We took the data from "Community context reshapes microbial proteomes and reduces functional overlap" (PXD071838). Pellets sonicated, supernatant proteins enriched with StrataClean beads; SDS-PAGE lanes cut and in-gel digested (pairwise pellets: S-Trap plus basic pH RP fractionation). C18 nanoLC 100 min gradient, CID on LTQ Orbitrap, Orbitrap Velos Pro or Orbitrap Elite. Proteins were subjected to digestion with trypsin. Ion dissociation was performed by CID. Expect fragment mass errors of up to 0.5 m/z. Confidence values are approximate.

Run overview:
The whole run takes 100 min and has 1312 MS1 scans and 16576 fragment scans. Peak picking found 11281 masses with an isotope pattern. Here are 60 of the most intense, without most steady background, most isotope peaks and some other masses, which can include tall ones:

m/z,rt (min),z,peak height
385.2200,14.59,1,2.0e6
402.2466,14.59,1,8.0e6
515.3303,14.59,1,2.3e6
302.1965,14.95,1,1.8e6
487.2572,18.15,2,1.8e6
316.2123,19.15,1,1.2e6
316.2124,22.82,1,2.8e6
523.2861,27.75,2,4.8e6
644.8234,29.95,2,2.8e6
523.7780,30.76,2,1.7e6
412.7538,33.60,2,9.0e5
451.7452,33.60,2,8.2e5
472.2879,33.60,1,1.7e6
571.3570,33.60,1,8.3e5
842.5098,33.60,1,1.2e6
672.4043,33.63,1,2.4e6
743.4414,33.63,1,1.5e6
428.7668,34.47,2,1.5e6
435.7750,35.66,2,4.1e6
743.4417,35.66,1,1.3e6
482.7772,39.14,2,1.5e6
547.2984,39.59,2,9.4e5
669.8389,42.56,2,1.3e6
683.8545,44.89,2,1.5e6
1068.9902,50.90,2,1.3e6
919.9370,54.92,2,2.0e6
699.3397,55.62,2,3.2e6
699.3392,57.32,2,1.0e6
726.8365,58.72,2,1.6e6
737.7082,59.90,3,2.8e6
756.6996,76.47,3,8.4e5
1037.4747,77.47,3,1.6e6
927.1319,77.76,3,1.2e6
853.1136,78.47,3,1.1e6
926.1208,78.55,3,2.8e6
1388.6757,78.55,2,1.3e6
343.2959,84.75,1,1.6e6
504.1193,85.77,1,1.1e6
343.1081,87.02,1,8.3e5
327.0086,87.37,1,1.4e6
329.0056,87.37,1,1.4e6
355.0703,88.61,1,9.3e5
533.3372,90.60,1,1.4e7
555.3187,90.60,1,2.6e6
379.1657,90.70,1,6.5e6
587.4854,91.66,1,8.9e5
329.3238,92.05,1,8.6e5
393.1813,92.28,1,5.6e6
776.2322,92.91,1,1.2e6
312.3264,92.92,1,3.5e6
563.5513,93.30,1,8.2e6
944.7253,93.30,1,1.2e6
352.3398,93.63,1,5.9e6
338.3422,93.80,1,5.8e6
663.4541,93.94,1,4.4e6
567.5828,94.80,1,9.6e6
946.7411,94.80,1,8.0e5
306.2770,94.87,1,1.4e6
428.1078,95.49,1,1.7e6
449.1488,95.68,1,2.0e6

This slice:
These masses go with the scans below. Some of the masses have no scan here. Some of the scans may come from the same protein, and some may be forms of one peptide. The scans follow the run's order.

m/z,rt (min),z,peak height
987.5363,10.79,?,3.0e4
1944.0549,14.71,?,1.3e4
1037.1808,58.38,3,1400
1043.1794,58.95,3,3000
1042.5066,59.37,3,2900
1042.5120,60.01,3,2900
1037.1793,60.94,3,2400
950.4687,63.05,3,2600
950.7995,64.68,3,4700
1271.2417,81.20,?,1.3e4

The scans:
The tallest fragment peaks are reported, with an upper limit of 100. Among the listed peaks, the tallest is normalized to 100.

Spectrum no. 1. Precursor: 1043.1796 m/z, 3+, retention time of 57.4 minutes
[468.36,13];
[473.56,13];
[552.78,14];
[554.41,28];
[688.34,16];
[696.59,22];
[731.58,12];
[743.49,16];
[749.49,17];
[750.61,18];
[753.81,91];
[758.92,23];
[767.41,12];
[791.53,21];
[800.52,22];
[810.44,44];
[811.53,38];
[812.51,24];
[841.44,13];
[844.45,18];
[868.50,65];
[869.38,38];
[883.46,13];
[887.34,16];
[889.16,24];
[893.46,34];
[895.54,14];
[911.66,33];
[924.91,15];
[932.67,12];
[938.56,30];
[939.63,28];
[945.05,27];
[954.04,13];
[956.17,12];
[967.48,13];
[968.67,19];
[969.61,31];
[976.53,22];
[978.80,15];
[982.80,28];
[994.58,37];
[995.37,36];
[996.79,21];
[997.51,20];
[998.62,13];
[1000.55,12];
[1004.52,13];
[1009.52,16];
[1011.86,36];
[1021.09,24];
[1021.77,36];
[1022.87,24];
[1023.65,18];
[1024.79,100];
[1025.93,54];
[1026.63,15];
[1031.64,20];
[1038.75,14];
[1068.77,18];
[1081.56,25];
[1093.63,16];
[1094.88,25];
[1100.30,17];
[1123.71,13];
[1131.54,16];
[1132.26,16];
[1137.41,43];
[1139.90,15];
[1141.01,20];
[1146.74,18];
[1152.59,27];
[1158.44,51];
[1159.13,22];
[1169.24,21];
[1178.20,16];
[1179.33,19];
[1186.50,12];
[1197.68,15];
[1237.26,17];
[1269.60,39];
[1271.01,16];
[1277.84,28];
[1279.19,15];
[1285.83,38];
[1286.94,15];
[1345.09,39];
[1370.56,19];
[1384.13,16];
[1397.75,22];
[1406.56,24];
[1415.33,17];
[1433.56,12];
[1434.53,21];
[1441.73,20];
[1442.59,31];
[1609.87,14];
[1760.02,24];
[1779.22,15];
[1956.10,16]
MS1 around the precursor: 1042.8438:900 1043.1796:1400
Fragment assignments: 554.41 y6, 696.59 y8, 810.44 y10, 938.56 y12, 994.58 y21^2, 767.41 b6, 868.50 b7, 967.48 b8, 1081.56 b9, 1094.88 b19^2, 1158.44 b21^2, 1406.56 b28^2, 1441.73 b29^2, 1021.09 b18-H2O^2, 1178.20 b22-H2O^2, 869.38 b7+i
Rank 1: M[Oxidation]KNYTITVNGN[Deamidated]VYDVTVEEGAGGAAPAAAPK with an M+2 precursor (prob. 35%) or M[Oxidation]KNYTITVNGNVYDVTVEEGAGGAAPAAAPK with an M+3 precursor (prob. 30%) or M[Oxidation]KNYTITVN[Deamidated]GNVYDVTVEEGAGGAAPAAAPK with an M+2 precursor (prob. 25%)

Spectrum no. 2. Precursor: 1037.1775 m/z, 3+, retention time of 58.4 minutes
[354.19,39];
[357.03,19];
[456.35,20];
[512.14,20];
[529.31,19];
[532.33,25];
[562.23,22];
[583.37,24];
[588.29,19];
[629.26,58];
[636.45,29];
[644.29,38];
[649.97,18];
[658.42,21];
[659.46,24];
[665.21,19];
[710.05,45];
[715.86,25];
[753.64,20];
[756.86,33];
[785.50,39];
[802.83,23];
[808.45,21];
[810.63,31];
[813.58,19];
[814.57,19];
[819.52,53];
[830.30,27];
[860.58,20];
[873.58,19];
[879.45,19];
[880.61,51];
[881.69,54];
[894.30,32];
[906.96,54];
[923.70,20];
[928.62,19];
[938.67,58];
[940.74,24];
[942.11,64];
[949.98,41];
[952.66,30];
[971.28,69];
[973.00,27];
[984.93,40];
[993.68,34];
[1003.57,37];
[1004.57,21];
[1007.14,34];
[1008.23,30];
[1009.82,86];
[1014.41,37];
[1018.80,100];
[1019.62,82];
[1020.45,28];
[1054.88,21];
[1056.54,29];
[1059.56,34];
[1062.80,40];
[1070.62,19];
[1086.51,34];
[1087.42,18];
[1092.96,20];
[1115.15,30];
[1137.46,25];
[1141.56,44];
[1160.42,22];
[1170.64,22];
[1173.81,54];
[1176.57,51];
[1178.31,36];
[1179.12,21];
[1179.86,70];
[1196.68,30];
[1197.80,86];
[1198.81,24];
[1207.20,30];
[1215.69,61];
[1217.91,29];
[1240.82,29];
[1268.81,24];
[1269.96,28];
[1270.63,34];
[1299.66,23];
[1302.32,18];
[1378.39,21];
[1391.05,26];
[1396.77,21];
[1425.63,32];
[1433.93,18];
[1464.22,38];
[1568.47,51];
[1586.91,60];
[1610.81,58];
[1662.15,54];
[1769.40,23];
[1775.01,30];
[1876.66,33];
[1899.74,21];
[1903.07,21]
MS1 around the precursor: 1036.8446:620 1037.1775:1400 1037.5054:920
Fragment assignments: 753.64 y9, 810.63 y10, 881.69 y11, 938.67 y12, 1196.68 y14, 1396.77 y16, 1610.81 y18, 1425.63 y29^2, 1086.51 b19^2, 1115.15 b20^2, 1433.93 b29^2, 1269.96 b25-H2O^2, 923.70 a8
Rank 1: MKNYTITVN[Deamidated]GNVYDVTVEEGAGGAAPAAAPK (prob. 40%) or MKN[Deamidated]YTITVNGNVYDVTVEEGAGGAAPAAAPK (prob. 20%) or MKNYTITVNGN[Deamidated]VYDVTVEEGAGGAAPAAAPK (prob. 5%)

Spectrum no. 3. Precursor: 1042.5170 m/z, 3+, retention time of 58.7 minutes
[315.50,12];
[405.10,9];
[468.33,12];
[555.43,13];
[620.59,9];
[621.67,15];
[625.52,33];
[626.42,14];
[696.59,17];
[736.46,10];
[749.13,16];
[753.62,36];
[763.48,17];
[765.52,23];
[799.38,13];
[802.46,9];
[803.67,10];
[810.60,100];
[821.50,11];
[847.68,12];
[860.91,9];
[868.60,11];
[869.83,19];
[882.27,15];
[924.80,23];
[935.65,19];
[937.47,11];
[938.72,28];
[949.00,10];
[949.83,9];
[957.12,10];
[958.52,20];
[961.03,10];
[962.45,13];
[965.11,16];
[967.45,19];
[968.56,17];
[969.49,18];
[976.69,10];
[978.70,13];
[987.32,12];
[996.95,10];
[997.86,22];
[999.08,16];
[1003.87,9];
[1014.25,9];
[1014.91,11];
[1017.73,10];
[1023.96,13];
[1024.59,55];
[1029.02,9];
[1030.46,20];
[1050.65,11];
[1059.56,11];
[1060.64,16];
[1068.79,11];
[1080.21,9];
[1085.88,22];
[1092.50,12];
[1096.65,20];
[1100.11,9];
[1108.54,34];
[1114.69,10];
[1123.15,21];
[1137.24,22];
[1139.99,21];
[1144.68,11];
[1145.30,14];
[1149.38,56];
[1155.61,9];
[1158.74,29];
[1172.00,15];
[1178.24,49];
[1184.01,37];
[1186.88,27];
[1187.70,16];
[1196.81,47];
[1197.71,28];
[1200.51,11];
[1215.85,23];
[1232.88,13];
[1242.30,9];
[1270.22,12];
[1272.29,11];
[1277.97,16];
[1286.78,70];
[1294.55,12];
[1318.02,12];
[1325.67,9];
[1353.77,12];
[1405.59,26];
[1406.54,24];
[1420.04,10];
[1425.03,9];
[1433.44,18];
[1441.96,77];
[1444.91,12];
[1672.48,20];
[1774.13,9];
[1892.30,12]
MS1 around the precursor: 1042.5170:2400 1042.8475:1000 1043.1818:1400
Fragment assignments: 315.50 y3, 625.52 y7, 696.59 y8, 753.62 y9, 810.60 y10, 938.72 y12, 1196.81 y14, 1774.13 y19, 937.47 y20^2, 1080.21 y23^2, 868.60 b7, 1030.46 b18^2, 1123.15 b20^2, 1158.74 b21^2, 1215.85 b23^2, 1286.78 b25^2, 1441.96 b29^2, 1050.65 y13-NH3, 1085.88 b19-H2O^2, 1178.24 b22-H2O^2, 1242.30 b24-H2O^2, 626.42 y7+i, 1197.71 y14+i
Rank 1: M[Oxidation]KNYTITVN[Deamidated]GNVYDVTVEEGAGGAAPAAAPK (prob. 45%) or M[Oxidation]KNYTITVNGNVYDVTVEEGAGGAAPAAAPK with an M+1 precursor (prob. 30%) or M[Oxidation]KNYTITVNGN[Deamidated]VYDVTVEEGAGGAAPAAAPK (prob. 10%)

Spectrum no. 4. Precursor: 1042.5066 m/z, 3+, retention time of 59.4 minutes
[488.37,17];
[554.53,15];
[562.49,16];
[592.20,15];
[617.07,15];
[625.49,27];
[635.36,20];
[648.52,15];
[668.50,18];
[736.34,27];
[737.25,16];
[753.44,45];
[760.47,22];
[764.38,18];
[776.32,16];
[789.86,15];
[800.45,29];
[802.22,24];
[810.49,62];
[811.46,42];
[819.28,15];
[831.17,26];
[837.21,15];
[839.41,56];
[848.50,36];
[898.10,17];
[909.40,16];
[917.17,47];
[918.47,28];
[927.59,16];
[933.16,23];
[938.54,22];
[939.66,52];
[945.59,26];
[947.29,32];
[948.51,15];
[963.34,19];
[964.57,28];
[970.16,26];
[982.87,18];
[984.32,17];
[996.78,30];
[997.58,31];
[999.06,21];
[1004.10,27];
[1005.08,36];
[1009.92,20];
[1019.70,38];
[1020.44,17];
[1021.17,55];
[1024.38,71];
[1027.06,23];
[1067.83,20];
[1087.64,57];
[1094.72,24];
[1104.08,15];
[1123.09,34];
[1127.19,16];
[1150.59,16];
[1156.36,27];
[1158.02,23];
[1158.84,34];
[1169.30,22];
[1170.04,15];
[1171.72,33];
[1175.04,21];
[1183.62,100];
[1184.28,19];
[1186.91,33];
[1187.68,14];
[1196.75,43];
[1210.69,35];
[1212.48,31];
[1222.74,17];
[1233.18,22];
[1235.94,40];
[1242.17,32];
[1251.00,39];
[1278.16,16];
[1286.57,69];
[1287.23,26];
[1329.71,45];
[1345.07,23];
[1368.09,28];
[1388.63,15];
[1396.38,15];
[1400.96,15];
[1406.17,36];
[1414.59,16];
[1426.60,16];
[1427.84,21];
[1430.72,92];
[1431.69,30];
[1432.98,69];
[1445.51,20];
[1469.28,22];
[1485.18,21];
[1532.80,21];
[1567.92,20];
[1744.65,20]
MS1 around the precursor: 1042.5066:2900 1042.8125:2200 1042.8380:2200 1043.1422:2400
Fragment assignments: 554.53 y6, 625.49 y7, 753.44 y9, 810.49 y10, 938.54 y12, 1196.75 y14, 648.52 y15^2, 1094.72 b19^2, 1123.09 b20^2, 1158.84 b21^2, 1186.91 b22^2, 1251.00 b24^2, 1286.57 b25^2, 1406.17 b28^2, 1021.17 b18-H2O^2
Rank 1: M[Oxidation]KNYTITVN[Deamidated]GNVYDVTVEEGAGGAAPAAAPK (prob. 65%) or M[Oxidation]KNYTITVNGN[Deamidated]VYDVTVEEGAGGAAPAAAPK (prob. 15%)

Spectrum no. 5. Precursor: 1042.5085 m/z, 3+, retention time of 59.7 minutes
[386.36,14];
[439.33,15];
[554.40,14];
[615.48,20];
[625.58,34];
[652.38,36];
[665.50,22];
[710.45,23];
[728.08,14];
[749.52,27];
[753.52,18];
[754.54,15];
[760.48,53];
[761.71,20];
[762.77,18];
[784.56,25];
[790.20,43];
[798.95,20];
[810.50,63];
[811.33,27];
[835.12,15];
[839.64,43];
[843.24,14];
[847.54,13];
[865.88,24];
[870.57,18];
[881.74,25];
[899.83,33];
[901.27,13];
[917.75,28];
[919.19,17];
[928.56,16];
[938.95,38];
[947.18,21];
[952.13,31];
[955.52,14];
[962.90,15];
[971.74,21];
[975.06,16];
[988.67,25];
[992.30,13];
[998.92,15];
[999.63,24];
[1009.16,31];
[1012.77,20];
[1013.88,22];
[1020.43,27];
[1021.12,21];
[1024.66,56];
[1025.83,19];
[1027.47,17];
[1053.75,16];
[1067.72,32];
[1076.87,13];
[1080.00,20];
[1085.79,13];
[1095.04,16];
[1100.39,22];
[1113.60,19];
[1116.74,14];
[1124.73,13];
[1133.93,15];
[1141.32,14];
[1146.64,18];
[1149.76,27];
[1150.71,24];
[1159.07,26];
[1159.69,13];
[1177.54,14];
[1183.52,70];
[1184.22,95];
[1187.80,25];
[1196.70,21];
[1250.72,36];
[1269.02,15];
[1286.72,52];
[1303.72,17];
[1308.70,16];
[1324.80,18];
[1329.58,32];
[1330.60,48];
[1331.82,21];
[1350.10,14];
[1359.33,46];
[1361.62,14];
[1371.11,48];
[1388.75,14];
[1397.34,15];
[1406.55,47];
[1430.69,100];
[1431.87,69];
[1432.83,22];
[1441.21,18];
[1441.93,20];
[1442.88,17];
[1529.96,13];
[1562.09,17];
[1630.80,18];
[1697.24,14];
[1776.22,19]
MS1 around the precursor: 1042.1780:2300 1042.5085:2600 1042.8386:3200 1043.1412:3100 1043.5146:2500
Fragment assignments: 386.36 y4, 554.40 y6, 625.58 y7, 753.52 y9, 810.50 y10, 881.74 y11, 938.95 y12, 1067.72 y13, 1196.70 y14, 1630.80 b14, 865.88 b15^2, 1286.72 b25^2, 1371.11 b27^2, 1406.55 b28^2, 1441.93 b29^2, 439.33 y5-H2O, 1085.79 b19-H2O^2, 811.33 y10+i
Rank 1: M[Oxidation]KNYTITVN[Deamidated]GNVYDVTVEEGAGGAAPAAAPK (prob. 60%) or M[Oxidation]KNYTITVNGN[Deamidated]VYDVTVEEGAGGAAPAAAPK (prob. 15%) or M[Oxidation]KN[Deamidated]YTITVNGNVYDVTVEEGAGGAAPAAAPK (prob. 5%)

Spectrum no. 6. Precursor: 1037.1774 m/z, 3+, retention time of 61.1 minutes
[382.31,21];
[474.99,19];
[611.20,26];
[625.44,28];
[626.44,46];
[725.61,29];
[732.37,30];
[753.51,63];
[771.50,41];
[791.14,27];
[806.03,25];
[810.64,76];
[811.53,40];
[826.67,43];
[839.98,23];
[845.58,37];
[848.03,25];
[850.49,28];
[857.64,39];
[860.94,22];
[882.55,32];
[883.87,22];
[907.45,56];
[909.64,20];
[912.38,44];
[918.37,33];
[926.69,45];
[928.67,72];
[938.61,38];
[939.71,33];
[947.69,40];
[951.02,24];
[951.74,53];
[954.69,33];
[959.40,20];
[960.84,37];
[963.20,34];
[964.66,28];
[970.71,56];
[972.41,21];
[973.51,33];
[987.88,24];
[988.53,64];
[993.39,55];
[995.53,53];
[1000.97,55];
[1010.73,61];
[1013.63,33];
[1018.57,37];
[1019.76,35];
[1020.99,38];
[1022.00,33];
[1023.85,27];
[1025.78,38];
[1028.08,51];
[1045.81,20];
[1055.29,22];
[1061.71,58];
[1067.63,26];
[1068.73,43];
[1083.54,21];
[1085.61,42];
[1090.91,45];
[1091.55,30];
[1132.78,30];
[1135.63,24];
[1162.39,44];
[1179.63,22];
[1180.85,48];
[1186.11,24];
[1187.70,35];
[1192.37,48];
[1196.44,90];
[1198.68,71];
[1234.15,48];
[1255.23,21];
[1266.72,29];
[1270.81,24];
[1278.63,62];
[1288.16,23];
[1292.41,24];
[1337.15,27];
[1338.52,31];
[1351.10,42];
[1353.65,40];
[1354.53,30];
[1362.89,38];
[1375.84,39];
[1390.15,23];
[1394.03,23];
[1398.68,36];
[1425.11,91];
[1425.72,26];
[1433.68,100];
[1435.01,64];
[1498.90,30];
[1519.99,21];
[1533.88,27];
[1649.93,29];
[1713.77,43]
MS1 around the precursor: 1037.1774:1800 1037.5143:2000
Fragment assignments: 625.44 y7, 753.51 y9, 810.64 y10, 938.61 y12, 1067.63 y13, 806.03 y18^2, 1425.72 y29^2, 951.74 b8, 857.64 b15^2, 1278.63 b25^2, 1362.89 b27^2, 1433.68 b29^2, 811.53 y10+i
Rank 1: MKNYTITVN[Deamidated]GNVYDVTVEEGAGGAAPAAAPK (prob. 55%) or MKN[Deamidated]YTITVNGNVYDVTVEEGAGGAAPAAAPK (prob. 20%) or MKNYTITVNGN[Deamidated]VYDVTVEEGAGGAAPAAAPK (prob. 15%)

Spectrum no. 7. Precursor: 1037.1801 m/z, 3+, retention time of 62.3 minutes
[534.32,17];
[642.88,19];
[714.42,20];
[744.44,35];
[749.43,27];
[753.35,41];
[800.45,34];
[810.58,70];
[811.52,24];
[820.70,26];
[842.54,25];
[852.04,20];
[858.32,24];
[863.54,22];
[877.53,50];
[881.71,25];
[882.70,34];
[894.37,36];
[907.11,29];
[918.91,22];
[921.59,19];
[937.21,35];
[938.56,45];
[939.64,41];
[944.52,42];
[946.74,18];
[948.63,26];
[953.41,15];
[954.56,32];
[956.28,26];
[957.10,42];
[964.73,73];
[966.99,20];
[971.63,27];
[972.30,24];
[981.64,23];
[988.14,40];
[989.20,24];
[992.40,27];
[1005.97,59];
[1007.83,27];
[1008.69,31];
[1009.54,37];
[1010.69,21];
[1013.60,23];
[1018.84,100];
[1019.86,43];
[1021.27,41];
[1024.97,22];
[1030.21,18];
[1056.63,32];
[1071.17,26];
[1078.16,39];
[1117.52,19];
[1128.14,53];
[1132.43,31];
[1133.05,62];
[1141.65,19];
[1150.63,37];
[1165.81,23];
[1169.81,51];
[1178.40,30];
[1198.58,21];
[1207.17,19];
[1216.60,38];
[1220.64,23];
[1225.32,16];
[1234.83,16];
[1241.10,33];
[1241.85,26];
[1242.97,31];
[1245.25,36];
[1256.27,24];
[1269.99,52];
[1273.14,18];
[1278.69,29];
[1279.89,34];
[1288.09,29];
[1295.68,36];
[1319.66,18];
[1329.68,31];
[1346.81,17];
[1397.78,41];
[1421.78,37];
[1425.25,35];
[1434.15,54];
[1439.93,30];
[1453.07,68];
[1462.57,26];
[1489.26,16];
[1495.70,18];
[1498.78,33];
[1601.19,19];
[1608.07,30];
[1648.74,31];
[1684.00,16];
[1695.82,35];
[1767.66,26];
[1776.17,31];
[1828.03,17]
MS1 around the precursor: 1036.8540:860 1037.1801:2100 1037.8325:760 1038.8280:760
Fragment assignments: 753.35 y9, 810.58 y10, 881.71 y11, 938.56 y12, 534.32 y13^2, 1295.68 y15, 1495.70 y17, 937.21 y20^2, 1425.25 y29^2, 1489.26 y30^2, 1498.78 b13, 957.10 b17^2, 1207.17 b23^2, 1242.97 b24^2, 1397.78 b28^2, 863.54 y11-H2O, 921.59 y12-NH3, 811.52 y10+i
Rank 1: MKNYTITVNGNVYDVTVEEGAGGAAPAAAPK with an M+1 precursor (prob. 45%) or MKNYTITVN[Deamidated]GNVYDVTVEEGAGGAAPAAAPK (prob. 40%) or MKNYTITVNGN[Deamidated]VYDVTVEEGAGGAAPAAAPK (prob. 10%) or MKN[Deamidated]YTITVNGNVYDVTVEEGAGGAAPAAAPK (prob. 5%)

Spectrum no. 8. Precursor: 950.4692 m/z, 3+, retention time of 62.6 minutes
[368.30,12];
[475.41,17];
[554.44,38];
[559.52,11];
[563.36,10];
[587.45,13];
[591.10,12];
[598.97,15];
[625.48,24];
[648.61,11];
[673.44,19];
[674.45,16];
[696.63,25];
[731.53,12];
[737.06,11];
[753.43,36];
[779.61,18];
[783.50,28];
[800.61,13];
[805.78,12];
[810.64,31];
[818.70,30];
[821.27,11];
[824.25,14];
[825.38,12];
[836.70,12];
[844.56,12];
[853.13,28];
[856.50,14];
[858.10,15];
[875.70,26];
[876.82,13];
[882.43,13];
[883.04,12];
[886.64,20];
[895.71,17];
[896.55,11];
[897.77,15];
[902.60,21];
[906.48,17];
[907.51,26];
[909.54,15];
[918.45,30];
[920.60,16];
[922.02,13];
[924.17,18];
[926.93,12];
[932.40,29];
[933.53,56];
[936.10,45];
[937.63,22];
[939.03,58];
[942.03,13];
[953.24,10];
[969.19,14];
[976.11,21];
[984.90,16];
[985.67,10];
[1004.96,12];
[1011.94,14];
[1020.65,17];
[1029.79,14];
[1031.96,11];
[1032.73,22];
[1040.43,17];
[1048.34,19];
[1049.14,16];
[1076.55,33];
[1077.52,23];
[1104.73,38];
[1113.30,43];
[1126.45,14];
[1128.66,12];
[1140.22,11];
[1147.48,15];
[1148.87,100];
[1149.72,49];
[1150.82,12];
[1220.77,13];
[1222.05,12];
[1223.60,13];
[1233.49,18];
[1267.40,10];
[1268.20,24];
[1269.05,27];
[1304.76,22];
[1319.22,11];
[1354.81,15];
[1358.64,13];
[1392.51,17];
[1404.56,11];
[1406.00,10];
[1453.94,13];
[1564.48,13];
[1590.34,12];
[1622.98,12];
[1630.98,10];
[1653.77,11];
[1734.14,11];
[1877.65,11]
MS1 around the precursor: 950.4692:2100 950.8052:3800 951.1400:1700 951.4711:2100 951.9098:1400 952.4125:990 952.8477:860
Fragment assignments: 554.44 y6, 625.48 y7, 696.63 y8, 753.43 y9, 810.64 y10, 598.97 y14^2, 648.61 y15^2, 1076.55 b10, 1354.81 b12, 1453.94 b13, 1653.77 b15, 1020.65 b19^2, 1113.30 b22^2, 1148.87 b23^2, 1268.20 b26^2, 920.60 y12-H2O, 475.41 b4-NH3, 818.70 b15-H2O^2, 1077.52 b10+i
Rank 1: NYTITVNGNVYDVTVEEGAGGAAPAAAPK (prob. 90%)

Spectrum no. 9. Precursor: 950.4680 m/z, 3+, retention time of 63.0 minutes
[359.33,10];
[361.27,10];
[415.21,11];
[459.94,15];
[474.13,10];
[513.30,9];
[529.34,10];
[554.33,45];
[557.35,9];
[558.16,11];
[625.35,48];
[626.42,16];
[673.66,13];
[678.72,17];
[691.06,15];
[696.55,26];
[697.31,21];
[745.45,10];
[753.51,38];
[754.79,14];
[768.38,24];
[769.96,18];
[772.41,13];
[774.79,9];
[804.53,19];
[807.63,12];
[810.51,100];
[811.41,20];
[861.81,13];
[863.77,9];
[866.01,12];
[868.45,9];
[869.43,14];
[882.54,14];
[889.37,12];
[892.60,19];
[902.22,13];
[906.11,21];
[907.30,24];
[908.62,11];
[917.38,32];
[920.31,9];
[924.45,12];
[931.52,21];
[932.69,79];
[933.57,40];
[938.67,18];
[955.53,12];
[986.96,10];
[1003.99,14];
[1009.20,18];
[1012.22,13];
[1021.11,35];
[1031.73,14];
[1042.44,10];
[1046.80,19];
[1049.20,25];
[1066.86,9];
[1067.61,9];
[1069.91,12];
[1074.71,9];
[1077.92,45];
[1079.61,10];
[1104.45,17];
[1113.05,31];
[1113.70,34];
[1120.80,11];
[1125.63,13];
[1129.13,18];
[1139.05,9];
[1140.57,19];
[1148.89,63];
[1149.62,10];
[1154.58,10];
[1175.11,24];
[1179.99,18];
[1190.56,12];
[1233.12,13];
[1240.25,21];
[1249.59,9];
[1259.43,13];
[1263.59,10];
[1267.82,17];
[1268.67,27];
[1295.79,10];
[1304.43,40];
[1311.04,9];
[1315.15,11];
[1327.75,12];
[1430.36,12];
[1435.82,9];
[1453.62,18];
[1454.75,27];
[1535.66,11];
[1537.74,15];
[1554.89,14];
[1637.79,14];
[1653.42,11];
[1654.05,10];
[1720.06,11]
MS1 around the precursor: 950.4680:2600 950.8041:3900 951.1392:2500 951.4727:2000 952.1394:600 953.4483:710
Same precursor as scan 8 and at about the same time. Recurring here: scan 8's b15, b22^2, b23^2, y6, y7, y8, y9 and y10.
Fragment assignments: 554.33 y6, 625.35 y7, 696.55 y8, 753.51 y9, 810.51 y10, 938.67 y12, 1067.61 y13, 1295.79 y15, 1079.61 y23^2, 1129.13 y24^2, 1179.99 y25^2, 1453.62 b13, 1554.89 b14, 1654.05 b15, 1049.20 b20^2, 1077.92 b21^2, 1113.05 b22^2, 1148.89 b23^2, 361.27 b3-H2O, 1435.82 b13-H2O, 626.42 y7+i, 811.41 y10+i
Rank 1: NYTITVNGNVYDVTVEEGAGGAAPAAAPK (prob. 99%)

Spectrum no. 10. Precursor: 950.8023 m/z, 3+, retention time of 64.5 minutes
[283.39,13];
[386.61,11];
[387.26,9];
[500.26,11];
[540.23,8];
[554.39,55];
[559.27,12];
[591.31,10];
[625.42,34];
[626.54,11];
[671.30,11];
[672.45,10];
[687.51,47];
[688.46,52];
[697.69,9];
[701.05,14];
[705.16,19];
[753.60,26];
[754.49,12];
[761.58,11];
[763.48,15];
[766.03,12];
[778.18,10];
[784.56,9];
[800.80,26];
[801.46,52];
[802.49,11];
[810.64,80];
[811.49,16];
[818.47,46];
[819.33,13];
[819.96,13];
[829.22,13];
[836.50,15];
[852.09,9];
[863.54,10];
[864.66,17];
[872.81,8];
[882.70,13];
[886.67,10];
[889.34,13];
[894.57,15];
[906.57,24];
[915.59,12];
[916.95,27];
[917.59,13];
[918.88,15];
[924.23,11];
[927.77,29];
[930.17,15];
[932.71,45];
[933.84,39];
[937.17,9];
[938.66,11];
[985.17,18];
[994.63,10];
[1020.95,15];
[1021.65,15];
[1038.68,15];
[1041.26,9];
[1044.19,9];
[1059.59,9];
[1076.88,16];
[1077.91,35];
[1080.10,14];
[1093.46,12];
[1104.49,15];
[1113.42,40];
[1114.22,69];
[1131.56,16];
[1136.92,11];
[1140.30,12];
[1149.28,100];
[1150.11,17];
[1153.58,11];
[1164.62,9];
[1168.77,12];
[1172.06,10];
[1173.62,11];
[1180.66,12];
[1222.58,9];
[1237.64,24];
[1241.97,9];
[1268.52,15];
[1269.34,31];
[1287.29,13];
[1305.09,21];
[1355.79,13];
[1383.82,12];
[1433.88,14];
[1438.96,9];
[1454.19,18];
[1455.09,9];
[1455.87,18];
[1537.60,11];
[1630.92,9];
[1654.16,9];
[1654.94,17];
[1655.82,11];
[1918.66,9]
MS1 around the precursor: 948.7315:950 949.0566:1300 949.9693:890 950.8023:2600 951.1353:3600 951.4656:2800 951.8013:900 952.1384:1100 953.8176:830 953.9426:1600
Fragment assignments: 554.39 y6, 625.42 y7, 753.60 y9, 810.64 y10, 938.66 y12, 937.17 y20^2, 1080.10 y23^2, 1287.29 y27^2, 1355.79 b12, 1654.94 b15, 1020.95 b19^2, 1113.42 b22^2, 1149.28 b23^2, 863.54 y11-H2O, 1059.59 b10-H2O, 1222.58 b11-H2O, 1140.30 b23-H2O^2, 864.66 b8 or y11-NH3, 1077.91 b21^2 or b10, 626.54 y7+i, 754.49 y9+i, 811.49 y10+i, 1655.82 b15+i
Rank 1: NYTITVN[Deamidated]GNVYDVTVEEGAGGAAPAAAPK (prob. 35%) or NYTITVNGN[Deamidated]VYDVTVEEGAGGAAPAAAPK (prob. 20%)

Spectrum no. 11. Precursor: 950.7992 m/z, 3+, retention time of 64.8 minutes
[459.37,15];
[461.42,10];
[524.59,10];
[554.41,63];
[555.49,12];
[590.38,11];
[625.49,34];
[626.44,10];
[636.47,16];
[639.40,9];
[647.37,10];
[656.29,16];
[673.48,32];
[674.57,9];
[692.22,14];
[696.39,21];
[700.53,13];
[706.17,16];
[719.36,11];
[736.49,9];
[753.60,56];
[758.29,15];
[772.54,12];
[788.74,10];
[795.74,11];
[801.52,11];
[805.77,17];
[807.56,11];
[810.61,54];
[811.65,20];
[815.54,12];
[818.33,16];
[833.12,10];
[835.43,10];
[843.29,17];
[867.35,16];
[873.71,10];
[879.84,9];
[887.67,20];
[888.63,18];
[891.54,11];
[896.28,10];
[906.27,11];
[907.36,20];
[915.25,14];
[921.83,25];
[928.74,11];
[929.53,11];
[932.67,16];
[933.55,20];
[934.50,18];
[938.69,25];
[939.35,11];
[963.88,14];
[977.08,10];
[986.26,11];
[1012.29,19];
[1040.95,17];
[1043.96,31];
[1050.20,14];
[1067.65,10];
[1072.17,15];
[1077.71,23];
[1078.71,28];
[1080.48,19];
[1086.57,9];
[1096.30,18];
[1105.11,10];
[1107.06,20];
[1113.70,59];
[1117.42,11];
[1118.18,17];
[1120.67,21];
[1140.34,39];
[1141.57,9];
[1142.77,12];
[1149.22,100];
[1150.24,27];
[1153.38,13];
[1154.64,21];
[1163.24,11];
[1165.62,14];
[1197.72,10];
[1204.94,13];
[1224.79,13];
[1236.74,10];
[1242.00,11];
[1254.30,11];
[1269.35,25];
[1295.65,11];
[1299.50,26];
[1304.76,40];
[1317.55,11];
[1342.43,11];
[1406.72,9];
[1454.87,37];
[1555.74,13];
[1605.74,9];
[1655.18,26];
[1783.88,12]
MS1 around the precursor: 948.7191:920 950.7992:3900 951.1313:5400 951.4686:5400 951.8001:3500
Against scan 8, the neutral mass is about 0.99 Da heavier. Shared peaks include scan 8's b22^2, b23^2, y6, y7, y9 and y10.
Fragment assignments: 554.41 y6, 625.49 y7, 753.60 y9, 810.61 y10, 938.69 y12, 1067.65 y13, 887.67 y19^2, 1080.48 y23^2, 1236.74 y26^2, 807.56 b7, 1077.71 b10, 1454.87 b13, 1113.70 b22^2, 1149.22 b23^2, 1197.72 b24^2, 1012.29 b19-H2O^2, 1140.34 b23-H2O^2, 555.49 y6+i, 626.44 y7+i, 811.65 y10+i
Rank 1: NYTITVN[Deamidated]GNVYDVTVEEGAGGAAPAAAPK (prob. 85%) or NYTITVNGN[Deamidated]VYDVTVEEGAGGAAPAAAPK (prob. 5%)

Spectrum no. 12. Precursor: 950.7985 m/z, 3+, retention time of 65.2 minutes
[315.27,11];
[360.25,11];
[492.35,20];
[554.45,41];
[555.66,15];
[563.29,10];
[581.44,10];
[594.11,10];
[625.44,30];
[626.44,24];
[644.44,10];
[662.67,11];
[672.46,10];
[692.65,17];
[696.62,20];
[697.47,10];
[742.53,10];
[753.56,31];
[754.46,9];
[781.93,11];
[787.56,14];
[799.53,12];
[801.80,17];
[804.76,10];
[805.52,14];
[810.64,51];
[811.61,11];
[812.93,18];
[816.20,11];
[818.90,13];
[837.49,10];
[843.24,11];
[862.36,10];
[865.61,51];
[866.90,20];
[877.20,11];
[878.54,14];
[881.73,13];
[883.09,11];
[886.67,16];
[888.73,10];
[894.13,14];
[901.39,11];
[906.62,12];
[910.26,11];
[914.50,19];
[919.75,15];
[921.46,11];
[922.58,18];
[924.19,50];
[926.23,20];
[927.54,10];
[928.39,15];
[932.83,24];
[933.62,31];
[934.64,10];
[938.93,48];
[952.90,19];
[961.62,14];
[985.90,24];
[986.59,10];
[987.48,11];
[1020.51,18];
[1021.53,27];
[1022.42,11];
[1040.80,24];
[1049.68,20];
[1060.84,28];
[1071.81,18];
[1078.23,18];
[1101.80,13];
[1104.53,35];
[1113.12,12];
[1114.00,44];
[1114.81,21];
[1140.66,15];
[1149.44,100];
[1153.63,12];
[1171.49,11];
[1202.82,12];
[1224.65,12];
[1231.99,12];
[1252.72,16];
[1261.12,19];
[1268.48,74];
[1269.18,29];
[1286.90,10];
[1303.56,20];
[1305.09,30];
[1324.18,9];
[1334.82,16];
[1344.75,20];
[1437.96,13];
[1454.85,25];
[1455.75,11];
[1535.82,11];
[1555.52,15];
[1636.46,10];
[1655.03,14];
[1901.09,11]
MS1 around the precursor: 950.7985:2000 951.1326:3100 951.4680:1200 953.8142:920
The same precursor as scan 11 and at about the same time. The peaks in common include scan 11's b13, b22^2, b23^2, y6, y7, y9 and y10.
Fragment assignments: 315.27 y3, 554.45 y6, 625.44 y7, 696.62 y8, 753.56 y9, 810.64 y10, 881.73 y11, 492.35 b4, 1454.85 b13, 1655.03 b15, 1078.23 b21^2, 1114.00 b22^2, 1149.44 b23^2, 1268.48 b26^2, 1040.80 b20-H2O^2, 1104.53 b22-H2O^2, 697.47 y8+i, 754.46 y9+i, 811.61 y10+i, 1455.75 b13+i
Rank 1: NYTITVN[Deamidated]GNVYDVTVEEGAGGAAPAAAPK (prob. 65%) or N[Deamidated]YTITVNGNVYDVTVEEGAGGAAPAAAPK (prob. 30%)

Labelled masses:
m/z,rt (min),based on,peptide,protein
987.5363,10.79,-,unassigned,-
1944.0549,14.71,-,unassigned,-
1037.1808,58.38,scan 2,MKNYTITVN[Deamidated]GNVYDVTVEEGAGGAAPAAAPK (only a guess),"Biotin-requiring enzyme (A0A1M5ZIS0), if the peptide is right"
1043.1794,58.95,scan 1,M[Oxidation]KNYTITVNGN[Deamidated]VYDVTVEEGAGGAAPAAAPK with an M+2 precursor (uncertain),Biotin-requiring enzyme (A0A1M5ZIS0)
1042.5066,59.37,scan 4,M[Oxidation]KNYTITVN[Deamidated]GNVYDVTVEEGAGGAAPAAAPK (site uncertain),Biotin-requiring enzyme (A0A1M5ZIS0)
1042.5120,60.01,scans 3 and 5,M[Oxidation]KNYTITVN[Deamidated]GNVYDVTVEEGAGGAAPAAAPK (site uncertain),Biotin-requiring enzyme (A0A1M5ZIS0)
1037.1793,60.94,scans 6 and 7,MKNYTITVN[Deamidated]GNVYDVTVEEGAGGAAPAAAPK (site uncertain),Biotin-requiring enzyme (A0A1M5ZIS0)
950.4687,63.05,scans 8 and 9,NYTITVNGNVYDVTVEEGAGGAAPAAAPK,Biotin-requiring enzyme (A0A1M5ZIS0)
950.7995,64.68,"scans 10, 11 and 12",NYTITVN[Deamidated]GNVYDVTVEEGAGGAAPAAAPK (site uncertain),Biotin-requiring enzyme (A0A1M5ZIS0)
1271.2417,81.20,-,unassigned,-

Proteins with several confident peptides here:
- Scans 1, 3, 4, 5, 6, 7, 8, 9, 11 and 12: 2 peptides of Biotin-requiring enzyme (SAMN02745229_02301, A0A1M5ZIS0, Butyrivibrio fibrisolvens). These scans cover residues 1-31 of its 118 residues. Scans 2 and 10 may belong here too.